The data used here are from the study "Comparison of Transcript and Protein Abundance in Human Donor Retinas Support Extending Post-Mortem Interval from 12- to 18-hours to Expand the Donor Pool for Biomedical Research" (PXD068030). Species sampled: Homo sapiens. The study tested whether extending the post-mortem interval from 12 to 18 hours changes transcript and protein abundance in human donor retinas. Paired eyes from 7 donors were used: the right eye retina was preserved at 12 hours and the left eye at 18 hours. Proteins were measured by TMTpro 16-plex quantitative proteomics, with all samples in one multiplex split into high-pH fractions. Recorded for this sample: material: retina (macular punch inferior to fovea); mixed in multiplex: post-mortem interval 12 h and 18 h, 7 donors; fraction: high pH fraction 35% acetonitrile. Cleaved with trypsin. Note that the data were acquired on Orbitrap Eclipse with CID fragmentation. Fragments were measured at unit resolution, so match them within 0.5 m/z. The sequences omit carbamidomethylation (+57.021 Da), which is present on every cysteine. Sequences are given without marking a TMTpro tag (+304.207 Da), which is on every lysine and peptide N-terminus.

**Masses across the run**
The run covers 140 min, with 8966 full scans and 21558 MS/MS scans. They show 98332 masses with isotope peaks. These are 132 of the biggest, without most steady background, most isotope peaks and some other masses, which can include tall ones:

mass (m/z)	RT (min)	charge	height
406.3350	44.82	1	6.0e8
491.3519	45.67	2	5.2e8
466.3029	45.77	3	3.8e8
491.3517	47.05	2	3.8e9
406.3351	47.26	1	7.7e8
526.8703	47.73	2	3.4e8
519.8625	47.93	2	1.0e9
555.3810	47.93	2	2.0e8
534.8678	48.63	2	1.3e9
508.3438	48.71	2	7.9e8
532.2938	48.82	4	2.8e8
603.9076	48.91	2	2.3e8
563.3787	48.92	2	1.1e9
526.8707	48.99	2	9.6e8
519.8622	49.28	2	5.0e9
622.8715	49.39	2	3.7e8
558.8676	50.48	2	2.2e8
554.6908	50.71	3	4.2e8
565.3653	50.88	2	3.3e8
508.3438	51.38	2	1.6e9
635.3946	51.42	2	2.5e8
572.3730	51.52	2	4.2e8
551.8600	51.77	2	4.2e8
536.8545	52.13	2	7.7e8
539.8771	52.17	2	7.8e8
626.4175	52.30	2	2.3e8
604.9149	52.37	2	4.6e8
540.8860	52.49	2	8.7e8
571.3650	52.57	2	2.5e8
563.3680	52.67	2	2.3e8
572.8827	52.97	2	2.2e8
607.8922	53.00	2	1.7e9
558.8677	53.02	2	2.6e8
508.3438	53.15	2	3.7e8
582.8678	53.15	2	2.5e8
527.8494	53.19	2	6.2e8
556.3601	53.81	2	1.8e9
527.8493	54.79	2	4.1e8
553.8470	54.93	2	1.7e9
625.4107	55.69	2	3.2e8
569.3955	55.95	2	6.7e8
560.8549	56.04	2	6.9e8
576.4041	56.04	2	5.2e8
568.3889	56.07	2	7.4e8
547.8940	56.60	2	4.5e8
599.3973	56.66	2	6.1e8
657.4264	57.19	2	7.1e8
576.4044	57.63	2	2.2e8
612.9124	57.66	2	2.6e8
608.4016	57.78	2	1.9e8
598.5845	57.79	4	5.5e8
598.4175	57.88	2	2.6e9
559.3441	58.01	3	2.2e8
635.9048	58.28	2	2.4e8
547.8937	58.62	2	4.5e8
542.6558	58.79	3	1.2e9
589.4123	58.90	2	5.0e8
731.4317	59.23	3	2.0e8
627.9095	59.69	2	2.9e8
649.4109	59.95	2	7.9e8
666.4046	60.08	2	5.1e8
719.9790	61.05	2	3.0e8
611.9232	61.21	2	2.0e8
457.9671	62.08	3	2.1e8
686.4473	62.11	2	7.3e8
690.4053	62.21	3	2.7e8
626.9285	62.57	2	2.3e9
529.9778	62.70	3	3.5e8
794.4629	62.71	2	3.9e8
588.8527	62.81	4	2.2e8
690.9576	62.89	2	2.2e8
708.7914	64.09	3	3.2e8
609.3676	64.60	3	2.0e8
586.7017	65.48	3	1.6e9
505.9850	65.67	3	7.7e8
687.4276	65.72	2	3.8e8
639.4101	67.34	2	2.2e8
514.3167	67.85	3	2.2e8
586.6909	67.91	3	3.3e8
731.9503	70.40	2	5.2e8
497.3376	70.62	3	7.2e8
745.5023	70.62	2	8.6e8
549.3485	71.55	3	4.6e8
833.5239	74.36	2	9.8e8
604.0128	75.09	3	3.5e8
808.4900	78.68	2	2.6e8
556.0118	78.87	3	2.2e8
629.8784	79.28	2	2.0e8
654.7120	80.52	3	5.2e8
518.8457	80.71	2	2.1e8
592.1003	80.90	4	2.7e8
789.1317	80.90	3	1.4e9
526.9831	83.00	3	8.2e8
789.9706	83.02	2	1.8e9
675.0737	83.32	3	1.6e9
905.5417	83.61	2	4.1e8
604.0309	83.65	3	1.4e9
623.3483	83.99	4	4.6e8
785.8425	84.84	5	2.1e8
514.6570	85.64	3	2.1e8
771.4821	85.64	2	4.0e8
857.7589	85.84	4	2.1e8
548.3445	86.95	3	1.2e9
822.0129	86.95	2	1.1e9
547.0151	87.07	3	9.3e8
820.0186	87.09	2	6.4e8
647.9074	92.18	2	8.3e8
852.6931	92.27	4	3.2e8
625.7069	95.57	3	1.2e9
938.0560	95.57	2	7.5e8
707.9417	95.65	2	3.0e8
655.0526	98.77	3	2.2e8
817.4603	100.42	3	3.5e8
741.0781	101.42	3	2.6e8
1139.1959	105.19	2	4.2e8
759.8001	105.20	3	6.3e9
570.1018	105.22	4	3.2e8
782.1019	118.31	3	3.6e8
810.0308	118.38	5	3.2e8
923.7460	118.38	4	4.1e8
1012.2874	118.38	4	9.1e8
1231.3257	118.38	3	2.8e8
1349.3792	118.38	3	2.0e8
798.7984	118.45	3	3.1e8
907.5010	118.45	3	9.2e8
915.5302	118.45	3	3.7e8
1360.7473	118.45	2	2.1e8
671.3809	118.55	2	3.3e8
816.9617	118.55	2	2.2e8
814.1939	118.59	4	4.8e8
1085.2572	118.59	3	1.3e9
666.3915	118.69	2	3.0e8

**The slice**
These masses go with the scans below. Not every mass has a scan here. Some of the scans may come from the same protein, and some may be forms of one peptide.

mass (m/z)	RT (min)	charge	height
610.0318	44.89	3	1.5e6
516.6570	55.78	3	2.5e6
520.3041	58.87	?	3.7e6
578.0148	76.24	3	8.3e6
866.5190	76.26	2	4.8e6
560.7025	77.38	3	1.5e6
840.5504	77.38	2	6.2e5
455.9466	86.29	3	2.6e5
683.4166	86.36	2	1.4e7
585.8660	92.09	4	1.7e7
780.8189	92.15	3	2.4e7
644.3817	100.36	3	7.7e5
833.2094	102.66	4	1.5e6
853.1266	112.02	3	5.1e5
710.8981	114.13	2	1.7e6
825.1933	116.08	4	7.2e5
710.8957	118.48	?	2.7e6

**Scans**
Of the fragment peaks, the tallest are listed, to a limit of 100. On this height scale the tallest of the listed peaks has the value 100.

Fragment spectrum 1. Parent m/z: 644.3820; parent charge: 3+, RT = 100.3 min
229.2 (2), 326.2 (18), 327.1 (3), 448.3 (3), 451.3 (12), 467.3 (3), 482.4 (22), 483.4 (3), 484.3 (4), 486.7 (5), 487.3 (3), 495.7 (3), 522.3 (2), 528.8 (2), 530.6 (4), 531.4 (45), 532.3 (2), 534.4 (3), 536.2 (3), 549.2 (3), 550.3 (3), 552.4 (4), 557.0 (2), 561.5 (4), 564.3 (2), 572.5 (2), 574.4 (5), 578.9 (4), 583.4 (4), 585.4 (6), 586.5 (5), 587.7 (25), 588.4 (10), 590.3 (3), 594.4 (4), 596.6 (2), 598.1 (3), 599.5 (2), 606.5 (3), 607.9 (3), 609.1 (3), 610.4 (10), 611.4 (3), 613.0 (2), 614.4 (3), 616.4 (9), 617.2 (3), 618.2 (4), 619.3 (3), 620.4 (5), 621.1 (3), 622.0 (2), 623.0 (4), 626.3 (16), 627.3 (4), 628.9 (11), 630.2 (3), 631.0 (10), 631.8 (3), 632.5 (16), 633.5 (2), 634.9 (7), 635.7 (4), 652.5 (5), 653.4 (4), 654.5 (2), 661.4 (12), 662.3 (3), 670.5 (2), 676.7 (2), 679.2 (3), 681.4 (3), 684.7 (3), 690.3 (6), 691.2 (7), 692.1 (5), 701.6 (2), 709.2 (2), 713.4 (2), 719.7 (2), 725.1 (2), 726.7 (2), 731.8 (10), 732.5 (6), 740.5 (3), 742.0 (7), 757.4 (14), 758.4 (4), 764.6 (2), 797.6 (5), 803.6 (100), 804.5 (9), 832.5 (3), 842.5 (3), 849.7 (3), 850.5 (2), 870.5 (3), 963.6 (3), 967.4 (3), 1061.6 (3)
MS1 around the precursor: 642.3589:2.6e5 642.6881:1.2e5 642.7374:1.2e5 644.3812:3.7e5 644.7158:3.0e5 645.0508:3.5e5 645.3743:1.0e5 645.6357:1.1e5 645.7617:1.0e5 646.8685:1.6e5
Marked peaks:
229.2	y2 +PL
326.2	y3 +P
482.4	y4 +R
610.4	y5 +Q
757.4	y6 +F
870.5	y7 +L
832.5	b5
1061.6	b8 +TGA
531.4	b8(2+)
587.7	b9(2+) +L
661.4	b10(2+) +F
803.6	b12(2+) +QR
483.4	y4 iso1
611.4	y5 iso1
758.4	y6 iso1
Possible sequences: {"ALETLTGALFQRPPL": 0.99}
Protein: H/ACA ribonucleoprotein complex subunit DKC1 (DKC1, O60832)

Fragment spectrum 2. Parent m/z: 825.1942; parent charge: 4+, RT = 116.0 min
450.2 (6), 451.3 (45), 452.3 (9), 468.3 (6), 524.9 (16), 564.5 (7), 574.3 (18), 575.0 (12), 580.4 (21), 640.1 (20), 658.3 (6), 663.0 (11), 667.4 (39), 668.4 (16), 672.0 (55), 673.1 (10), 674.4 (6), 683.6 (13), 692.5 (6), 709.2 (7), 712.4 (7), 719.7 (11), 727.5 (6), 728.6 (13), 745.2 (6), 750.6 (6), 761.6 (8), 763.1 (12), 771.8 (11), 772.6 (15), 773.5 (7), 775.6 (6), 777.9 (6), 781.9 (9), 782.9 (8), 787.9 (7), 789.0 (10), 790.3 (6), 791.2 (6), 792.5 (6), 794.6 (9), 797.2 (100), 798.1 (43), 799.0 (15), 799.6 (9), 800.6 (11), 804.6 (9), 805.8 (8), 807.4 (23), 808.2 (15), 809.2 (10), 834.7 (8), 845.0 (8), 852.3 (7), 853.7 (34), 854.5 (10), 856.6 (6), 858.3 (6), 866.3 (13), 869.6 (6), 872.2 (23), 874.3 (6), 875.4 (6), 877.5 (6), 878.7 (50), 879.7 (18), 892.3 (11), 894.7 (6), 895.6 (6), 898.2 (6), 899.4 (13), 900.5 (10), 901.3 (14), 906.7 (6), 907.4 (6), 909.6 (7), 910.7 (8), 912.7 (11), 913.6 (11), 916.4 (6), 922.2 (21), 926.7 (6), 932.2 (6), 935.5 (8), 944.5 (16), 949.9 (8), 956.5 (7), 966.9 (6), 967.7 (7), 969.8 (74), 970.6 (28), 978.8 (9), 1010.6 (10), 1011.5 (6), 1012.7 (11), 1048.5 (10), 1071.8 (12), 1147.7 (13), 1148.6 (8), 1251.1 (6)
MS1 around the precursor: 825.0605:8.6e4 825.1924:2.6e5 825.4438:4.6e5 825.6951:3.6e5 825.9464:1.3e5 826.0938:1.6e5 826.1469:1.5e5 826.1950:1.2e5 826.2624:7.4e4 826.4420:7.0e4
Marked peaks:
451.3	y1 +K
580.4	y2 +E
667.4	y3 +S
899.4	y5 +TM
450.2	y5(2+)
1012.7	y6 +L
672.0	y10(2+)
853.7	y13(2+) +YSL
1010.6	y16(2+) +SNL
935.5	b6
1048.5	b7 +L
1147.7	b8 +V
797.2	b12(2+)
878.7	b13(2+) +Y
922.2	b14(2+) +S
978.8	b15(2+) +L
1071.8	b17(2+) +N(deam)A
969.8	b15-H2O(2+)
452.3	y1 iso1
668.4	y3 iso1
1148.6	b8 iso1
Possible sequences: {"TTSDLLLVMSNLYSLN(deam)AGSLTMSEK": 0.75, "TTSDLLLVMSN(deam)LYSLNAGSLTMSEK": 0.15}
The site of the modification is ambiguous.
Protein: UTP--glucose-1-phosphate uridylyltransferase (UGP2, Q16851)

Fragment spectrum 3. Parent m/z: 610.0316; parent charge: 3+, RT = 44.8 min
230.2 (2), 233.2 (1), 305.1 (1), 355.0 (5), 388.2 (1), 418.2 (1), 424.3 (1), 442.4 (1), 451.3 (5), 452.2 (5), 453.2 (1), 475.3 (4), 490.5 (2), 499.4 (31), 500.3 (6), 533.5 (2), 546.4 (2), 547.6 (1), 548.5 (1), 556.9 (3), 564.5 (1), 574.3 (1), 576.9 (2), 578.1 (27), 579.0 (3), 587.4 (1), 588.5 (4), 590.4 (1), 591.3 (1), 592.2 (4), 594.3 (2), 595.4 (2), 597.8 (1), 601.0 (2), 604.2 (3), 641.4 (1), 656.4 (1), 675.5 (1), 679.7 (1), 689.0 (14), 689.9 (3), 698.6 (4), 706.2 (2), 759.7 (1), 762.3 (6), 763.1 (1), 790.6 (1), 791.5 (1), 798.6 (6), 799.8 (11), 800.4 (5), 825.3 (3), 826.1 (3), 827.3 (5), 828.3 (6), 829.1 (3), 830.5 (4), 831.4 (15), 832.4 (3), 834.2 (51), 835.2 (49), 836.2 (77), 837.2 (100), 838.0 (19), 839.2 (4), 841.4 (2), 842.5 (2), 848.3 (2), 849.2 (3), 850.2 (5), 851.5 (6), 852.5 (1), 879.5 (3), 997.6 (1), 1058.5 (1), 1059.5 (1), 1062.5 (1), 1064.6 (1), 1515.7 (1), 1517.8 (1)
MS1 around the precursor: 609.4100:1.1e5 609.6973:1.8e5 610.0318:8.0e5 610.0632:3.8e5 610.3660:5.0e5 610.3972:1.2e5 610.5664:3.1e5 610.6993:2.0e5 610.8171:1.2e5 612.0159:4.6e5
Marked peaks:
451.3	y1 +K
499.4	y3(2+) +NK
556.9	y4(2+) +D
689.0	y6(2+) +YT
831.4	b4
604.2	p-H2O(3+)
832.4	b4 iso1
Possible sequences: {"FYTDNKK": 0.90}
Protein: Ribosome biogenesis protein WDR12 (WDR12, Q9GZL7)

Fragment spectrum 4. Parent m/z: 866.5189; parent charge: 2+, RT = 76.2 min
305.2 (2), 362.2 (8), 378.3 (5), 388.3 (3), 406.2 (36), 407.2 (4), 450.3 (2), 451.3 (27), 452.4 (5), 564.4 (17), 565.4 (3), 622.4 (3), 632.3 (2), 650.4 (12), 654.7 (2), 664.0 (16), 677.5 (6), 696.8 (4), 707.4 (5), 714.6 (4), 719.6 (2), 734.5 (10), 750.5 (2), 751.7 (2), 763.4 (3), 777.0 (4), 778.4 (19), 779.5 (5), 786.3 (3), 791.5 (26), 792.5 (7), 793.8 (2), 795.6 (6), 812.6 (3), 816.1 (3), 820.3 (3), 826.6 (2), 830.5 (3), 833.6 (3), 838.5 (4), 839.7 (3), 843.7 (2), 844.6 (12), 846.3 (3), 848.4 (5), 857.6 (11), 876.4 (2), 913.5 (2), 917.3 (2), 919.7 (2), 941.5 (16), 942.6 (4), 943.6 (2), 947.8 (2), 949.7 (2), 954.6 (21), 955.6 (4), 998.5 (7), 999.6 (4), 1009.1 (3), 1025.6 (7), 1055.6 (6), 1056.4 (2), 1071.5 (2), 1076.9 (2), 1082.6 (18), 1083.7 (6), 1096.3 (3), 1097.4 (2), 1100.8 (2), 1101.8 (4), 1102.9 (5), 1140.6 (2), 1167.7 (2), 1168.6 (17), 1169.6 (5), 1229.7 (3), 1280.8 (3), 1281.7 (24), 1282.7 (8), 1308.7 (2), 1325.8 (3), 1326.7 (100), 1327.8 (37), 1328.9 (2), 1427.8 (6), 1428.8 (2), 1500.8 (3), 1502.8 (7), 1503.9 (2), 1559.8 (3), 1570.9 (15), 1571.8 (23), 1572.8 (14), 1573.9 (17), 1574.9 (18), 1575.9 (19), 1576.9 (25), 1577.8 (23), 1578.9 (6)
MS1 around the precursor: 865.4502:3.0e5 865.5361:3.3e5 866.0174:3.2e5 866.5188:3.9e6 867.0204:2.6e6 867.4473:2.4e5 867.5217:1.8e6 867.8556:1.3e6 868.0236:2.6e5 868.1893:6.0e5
Marked peaks:
451.3	y1 +K
564.4	y2 +L
677.5	y3 +L
734.5	y4 +G
791.5	y5 +G
954.6	y6 +Y
1025.6	y7 +A
1082.6	y8 +G
1229.7	y9 +F
1326.7	y10 +P
664.0	y10(2+)
406.2	b1 +T
650.4	b3 +PF
707.4	b4 +G
778.4	b5 +A
941.5	b6 +Y
998.5	b7 +G
1055.6	b8 +G
1168.6	b9 +L
1281.7	b10 +L
1308.7	y10-H2O
632.3	b3-H2O
378.3	a1
622.4	a3
913.5	a6
1140.6	a9
857.6	p-H2O(2+)
407.2	b1 iso1
452.4	y1 iso1
565.4	y2 iso1
779.5	b5 iso1
792.5	y5 iso1
942.6	b6 iso1
955.6	y6 iso1
999.6	b7 iso1
1056.4	b8 iso1
1083.7	y8 iso1
1169.6	b9 iso1
1282.7	b10 iso1
1327.8	y10 iso1
Possible sequences: {"TPFGAYGGLLK": 0.99}
Protein: 3-ketoacyl-CoA thiolase, mitochondrial (ACAA2, P42765)

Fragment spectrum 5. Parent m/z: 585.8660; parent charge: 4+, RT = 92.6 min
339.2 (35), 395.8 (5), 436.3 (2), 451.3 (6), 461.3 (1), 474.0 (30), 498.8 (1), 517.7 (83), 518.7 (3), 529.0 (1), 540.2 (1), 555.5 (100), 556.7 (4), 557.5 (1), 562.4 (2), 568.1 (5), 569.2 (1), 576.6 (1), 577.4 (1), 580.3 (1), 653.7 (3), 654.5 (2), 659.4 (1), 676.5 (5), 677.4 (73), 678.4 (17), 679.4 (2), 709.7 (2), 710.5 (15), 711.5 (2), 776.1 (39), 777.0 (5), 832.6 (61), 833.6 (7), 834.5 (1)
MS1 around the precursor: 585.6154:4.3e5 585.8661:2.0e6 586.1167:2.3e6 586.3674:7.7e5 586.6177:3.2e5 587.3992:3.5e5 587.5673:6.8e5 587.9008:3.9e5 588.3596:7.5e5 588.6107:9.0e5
Marked peaks:
451.3	y1 +K
677.4	y3 +PE
339.2	y3(2+)
395.8	y4(2+) +L
517.7	y6(2+) +LM
710.5	b7(2+)
776.1	b8(2+) +M
832.6	b9(2+) +L
678.4	y3 iso1
Possible sequences: {"LLDKVELMLPEK": 0.99}
Protein: Mitochondrial pyruvate carrier 2 (MPC2, O95563)

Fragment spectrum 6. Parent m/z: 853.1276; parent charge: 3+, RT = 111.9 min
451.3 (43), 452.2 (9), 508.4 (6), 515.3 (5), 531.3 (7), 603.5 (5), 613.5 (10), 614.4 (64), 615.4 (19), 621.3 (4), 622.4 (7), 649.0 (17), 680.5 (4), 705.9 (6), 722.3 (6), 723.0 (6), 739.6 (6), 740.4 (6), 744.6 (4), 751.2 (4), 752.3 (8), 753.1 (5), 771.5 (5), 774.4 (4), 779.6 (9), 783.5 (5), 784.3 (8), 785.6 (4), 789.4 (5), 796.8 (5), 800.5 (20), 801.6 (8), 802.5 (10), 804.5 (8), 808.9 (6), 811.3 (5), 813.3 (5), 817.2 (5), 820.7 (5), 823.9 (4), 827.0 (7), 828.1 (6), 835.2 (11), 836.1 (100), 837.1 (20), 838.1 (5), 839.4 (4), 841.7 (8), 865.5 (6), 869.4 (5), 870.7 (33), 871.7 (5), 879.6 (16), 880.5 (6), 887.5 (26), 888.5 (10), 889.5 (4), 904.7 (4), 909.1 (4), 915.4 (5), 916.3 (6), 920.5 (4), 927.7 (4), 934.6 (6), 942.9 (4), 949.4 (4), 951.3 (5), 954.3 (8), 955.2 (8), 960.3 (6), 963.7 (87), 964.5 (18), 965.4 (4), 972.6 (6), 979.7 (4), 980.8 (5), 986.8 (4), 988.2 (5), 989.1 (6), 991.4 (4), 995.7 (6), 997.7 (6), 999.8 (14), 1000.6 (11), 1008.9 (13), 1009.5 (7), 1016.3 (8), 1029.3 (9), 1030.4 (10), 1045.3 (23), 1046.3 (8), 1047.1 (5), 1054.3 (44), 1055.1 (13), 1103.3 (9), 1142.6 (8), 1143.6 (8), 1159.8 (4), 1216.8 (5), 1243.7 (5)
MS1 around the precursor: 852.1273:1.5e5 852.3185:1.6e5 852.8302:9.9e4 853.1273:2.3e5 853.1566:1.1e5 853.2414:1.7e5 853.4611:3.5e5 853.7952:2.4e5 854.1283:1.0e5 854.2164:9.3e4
Marked peaks:
451.3	y1 +K
614.4	y2 +Y
800.5	y3 +W
887.5	y4 +S
1000.6	y5 +L
1142.6	b6
779.6	b10(2+)
836.1	b11(2+) +L
879.6	b12(2+) +S
1054.3	b14(2+) +WY
870.7	b12-H2O(2+)
963.7	b13-H2O(2+)
1045.3	b14-H2O(2+)
613.5	b7-H2O(2+) or y7-H2O(2+)
649.0	b8-H2O(2+) or y8-H2O(2+)
452.2	y1 iso1
615.4	y2 iso1
801.6	y3 iso1
888.5	y4 iso1
Possible sequences: {"EYWFVLTAENLSWYK": 0.99}
Protein: Dynamin-1 (DNM1, Q05193)

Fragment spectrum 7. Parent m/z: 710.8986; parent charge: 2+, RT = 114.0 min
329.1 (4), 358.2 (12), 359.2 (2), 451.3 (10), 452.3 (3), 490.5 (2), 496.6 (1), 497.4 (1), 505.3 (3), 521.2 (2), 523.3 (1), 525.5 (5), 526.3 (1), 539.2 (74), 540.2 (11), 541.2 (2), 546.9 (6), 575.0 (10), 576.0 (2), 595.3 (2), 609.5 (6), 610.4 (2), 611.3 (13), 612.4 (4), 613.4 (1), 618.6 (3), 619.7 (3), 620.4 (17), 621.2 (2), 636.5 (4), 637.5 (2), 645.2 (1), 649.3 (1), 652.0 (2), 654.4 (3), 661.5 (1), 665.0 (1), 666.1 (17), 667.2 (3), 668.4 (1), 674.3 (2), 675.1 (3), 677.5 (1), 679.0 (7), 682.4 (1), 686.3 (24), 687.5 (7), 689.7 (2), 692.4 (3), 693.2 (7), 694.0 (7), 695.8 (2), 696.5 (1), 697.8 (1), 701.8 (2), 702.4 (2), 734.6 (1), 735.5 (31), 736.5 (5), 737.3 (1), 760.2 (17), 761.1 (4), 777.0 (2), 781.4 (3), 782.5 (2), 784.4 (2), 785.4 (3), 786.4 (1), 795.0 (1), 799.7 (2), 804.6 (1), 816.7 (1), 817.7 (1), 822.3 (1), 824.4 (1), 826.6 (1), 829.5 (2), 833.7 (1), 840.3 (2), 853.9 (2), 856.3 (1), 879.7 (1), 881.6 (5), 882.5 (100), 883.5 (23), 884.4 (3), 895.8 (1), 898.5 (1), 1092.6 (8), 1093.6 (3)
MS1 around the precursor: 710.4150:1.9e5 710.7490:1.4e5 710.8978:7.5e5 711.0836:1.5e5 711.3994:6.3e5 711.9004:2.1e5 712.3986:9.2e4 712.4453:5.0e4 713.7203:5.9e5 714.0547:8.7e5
Marked peaks:
329.1	y2 +M(ox)Y
539.2	y4 +PL
686.3	y5 +F
785.4	y6 +V
452.3	b1 +F
636.5	b3 +AL
735.5	b4 +V
882.5	b5 +F
1092.6	b7 +PL
505.3	b2-H2O
540.2	y4 iso1
637.5	b3 iso1
687.5	y5 iso1
736.5	b4 iso1
786.4	y6 iso1
883.5	b5 iso1
1093.6	b7 iso1
Possible sequences: {"FALVFPLM(ox)Y": 0.99}
Protein: Succinate dehydrogenase cytochrome b560 subunit, mitochondrial (SDHC, Q99643)

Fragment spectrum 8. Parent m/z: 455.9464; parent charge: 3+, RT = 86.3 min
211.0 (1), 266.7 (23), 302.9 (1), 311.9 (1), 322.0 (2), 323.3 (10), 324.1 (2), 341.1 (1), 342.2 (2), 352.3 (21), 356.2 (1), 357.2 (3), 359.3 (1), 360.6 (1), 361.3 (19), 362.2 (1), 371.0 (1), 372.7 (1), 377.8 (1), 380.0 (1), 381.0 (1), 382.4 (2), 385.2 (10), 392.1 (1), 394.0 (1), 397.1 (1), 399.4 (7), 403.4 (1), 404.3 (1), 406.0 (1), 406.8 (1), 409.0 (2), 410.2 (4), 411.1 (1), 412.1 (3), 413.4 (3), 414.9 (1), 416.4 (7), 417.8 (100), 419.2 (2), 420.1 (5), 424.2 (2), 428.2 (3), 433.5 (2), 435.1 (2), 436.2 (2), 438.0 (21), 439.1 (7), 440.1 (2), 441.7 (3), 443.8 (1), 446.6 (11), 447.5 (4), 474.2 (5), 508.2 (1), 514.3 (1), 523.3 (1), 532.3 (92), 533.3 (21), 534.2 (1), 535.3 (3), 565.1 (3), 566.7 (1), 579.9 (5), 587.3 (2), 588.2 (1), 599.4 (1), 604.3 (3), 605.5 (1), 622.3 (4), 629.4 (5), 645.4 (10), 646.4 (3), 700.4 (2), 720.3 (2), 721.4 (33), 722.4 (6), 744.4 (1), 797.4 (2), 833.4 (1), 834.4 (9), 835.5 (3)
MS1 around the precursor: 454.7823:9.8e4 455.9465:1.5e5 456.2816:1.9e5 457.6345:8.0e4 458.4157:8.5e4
Marked peaks:
532.3	y4
266.7	y4(2+)
645.4	y5 +L
323.3	y5(2+)
416.4	y7(2+) +SV
535.3	b2 +MV
622.3	b3 +S
721.4	b4 +V
361.3	b4(2+)
834.4	b5 +L
417.8	b5(2+)
604.3	b3-H2O
352.3	b4-H2O(2+)
533.3	y4 iso1
605.5	b3-H2O iso1
646.4	y5 iso1
722.4	b4 iso1
835.5	b5 iso1
Possible sequences: {"MVSVLPIFR": 0.99}
Protein: NHL repeat-containing protein 2 (NHLRC2, Q8NBF2)

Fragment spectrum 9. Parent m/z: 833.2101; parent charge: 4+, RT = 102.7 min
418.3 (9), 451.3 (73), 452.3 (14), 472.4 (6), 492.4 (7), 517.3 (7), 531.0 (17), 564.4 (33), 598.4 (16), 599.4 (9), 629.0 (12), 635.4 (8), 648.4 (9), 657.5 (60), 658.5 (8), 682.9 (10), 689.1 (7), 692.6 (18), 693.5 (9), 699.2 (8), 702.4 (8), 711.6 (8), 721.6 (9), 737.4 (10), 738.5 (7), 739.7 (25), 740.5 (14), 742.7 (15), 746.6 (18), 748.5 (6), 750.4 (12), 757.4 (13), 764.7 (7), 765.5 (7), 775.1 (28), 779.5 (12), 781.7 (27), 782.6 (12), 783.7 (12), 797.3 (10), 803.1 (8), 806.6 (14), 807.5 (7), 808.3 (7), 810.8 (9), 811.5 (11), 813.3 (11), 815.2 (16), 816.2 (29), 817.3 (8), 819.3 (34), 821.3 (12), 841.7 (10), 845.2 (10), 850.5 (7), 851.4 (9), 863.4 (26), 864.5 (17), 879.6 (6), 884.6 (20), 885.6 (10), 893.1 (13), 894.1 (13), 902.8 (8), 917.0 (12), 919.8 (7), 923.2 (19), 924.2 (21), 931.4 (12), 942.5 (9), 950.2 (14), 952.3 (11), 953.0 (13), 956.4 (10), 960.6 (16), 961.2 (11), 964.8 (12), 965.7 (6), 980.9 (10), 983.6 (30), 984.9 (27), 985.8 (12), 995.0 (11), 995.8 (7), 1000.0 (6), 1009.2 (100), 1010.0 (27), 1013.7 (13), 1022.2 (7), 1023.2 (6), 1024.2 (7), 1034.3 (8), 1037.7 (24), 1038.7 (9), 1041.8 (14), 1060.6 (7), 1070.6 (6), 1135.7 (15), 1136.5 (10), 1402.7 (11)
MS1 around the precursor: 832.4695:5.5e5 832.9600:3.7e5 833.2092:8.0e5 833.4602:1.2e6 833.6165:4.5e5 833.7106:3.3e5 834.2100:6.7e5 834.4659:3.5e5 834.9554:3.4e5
Marked peaks:
451.3	y1 +K
564.4	y2 +L
635.4	y3 +A
692.6	y4 +G
779.5	y5 +S
1060.6	y8 +PAI
531.0	y8(2+)
657.5	y11(2+) +GPV
742.7	y13(2+) +GI
816.2	y14(2+) +M(ox)
964.8	y17(2+) +PSI
1022.2	y18(2+) +D
418.3	b1 +I
517.3	b2 +V
884.6	b5 +GYF
983.6	b6 +V
1070.6	b7 +S
1402.7	b10 +GCD
850.5	b13(2+) +PSI
924.2	b14(2+) +M(ox)
1009.2	b16(2+) +GI
1037.7	b17(2+) +G
1135.7	b19(2+) +PV
1000.0	b16-H2O(2+)
452.3	y1 iso1
693.5	y4 iso1
885.6	b5 iso1
Possible sequences: {"IVGYFVSGCDPSIM(ox)GIGPVPAISGALK": 0.99}
Protein: 3-ketoacyl-CoA thiolase, mitochondrial (ACAA2, P42765)

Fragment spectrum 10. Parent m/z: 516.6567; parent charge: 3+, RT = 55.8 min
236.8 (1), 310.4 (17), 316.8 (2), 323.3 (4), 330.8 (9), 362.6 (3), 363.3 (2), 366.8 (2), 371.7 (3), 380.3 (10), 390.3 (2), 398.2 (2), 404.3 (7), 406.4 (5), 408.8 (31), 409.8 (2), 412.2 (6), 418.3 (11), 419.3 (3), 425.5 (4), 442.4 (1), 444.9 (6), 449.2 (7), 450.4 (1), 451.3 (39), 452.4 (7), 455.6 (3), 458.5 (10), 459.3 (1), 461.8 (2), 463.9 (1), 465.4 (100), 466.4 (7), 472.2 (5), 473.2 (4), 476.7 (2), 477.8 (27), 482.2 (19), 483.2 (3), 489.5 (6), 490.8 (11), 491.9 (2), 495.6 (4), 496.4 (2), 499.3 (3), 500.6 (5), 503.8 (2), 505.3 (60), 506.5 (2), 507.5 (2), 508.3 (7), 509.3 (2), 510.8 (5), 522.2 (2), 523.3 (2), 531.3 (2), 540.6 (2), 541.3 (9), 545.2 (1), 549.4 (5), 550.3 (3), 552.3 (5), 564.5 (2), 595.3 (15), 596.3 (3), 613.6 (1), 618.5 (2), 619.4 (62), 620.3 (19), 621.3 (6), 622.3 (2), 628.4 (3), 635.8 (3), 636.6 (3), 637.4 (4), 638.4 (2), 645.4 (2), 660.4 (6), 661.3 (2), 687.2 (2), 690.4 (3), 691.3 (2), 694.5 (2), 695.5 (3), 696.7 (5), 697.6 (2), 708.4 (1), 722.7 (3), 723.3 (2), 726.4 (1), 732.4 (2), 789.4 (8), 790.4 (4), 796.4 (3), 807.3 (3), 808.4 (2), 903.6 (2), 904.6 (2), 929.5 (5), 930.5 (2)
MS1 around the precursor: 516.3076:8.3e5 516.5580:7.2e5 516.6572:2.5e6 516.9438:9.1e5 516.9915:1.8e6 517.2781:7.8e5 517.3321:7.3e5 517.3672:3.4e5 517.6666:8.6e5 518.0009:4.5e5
Marked peaks:
451.3	y1 +K
619.4	y3 +PA
310.4	y3(2+)
789.4	y5 +GL
660.4	b3 +AFH
330.8	b3(2+)
380.3	b4(2+) +V
408.8	b5(2+) +G
929.5	b6 +L
465.4	b6(2+)
452.4	y1 iso1
620.3	y3 iso1
661.3	b3 iso1
790.4	y5 iso1
930.5	b6 iso1
Possible sequences: {"AFHVGLPAK": 0.99}
Protein: Glutaminase kidney isoform, mitochondrial (GLS, O94925) (or a close relative)

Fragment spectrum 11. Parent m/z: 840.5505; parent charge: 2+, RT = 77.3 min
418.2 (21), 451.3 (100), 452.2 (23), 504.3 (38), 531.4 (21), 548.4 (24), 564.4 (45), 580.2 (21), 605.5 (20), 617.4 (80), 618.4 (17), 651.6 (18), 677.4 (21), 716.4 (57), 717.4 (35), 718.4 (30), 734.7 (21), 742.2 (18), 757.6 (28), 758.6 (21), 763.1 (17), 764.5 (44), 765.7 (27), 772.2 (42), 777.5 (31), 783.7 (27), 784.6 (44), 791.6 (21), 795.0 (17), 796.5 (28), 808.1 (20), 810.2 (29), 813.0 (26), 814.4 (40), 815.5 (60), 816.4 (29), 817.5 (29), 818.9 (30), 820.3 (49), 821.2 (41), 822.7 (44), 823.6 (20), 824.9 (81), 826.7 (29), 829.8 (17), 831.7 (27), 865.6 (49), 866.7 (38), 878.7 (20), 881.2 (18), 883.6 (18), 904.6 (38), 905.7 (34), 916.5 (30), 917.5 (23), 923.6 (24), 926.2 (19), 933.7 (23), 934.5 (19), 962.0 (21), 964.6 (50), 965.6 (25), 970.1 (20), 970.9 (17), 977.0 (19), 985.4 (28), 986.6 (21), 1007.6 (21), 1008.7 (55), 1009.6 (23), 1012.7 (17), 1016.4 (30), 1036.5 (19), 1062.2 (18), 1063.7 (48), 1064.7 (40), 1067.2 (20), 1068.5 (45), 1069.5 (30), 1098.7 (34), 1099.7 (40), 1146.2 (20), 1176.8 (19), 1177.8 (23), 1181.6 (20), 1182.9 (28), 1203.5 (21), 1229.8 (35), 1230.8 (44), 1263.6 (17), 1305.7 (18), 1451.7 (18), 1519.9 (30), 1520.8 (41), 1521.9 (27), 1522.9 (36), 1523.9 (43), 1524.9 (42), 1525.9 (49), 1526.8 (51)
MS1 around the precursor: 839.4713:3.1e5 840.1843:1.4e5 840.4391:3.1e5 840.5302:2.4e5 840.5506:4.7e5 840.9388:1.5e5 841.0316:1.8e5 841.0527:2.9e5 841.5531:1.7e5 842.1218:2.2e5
Marked peaks:
451.3	y1 +K
564.4	y2 +I
677.4	y3 +L
764.5	y4 +S
865.6	y5 +T
964.6	y6 +V
1063.7	y7 +V
1176.8	y8 +I
504.3	b3 +AGA
617.4	b4 +I
716.4	b5 +V
815.5	b6 +V
916.5	b7 +T
1229.8	b10 +SLI
1098.7	b9-H2O
831.7	p-H2O(2+)
452.2	y1 iso1
618.4	b4 iso1
717.4	b5 iso1
816.4	b6 iso1
965.6	y6 iso1
1064.7	y7 iso1
Possible sequences: {"AGAIVVTSLIK": 0.99}
Protein: Glutaminase kidney isoform, mitochondrial (GLS, O94925)

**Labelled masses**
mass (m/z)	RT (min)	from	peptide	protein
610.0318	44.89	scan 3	FYTDNKK	WDR12
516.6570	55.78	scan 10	AFHVGLPAK	GLS (or a close relative)
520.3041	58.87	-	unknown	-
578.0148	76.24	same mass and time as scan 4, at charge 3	TPFGAYGGLLK	ACAA2
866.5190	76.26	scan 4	TPFGAYGGLLK	ACAA2
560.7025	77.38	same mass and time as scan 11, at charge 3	AGAIVVTSLIK	GLS
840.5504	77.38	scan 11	AGAIVVTSLIK	GLS
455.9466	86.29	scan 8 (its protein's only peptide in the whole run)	MVSVLPIFR	NHLRC2 (rests on one peptide)
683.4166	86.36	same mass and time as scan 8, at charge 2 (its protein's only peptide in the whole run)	MVSVLPIFR	NHLRC2 (rests on one peptide)
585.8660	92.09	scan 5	LLDKVELMLPEK	MPC2
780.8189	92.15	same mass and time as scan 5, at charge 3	LLDKVELMLPEK	MPC2
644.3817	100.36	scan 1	ALETLTGALFQRPPL	DKC1
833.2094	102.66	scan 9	IVGYFVSGCDPSIM(ox)GIGPVPAISGALK	ACAA2
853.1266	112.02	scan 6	EYWFVLTAENLSWYK	DNM1
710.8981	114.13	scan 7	FALVFPLM(ox)Y	SDHC
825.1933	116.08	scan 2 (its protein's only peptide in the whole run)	TTSDLLLVMSNLYSLN(deam)AGSLTMSEK (site uncertain)	UGP2 (rests on one peptide)
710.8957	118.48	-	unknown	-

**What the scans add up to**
- Scans 4 and 9: 2 peptides of 3-ketoacyl-CoA thiolase, mitochondrial (ACAA2, P42765). These scans cover residues 15-25 and 279-305 of its 397 residues.
- Scans 10 and 11: 2 peptides of Glutaminase kidney isoform, mitochondrial (GLS, O94925). These scans cover residues 336-346 and 473-481 of its 669 residues. 1 of the peptides could also come from a close relative.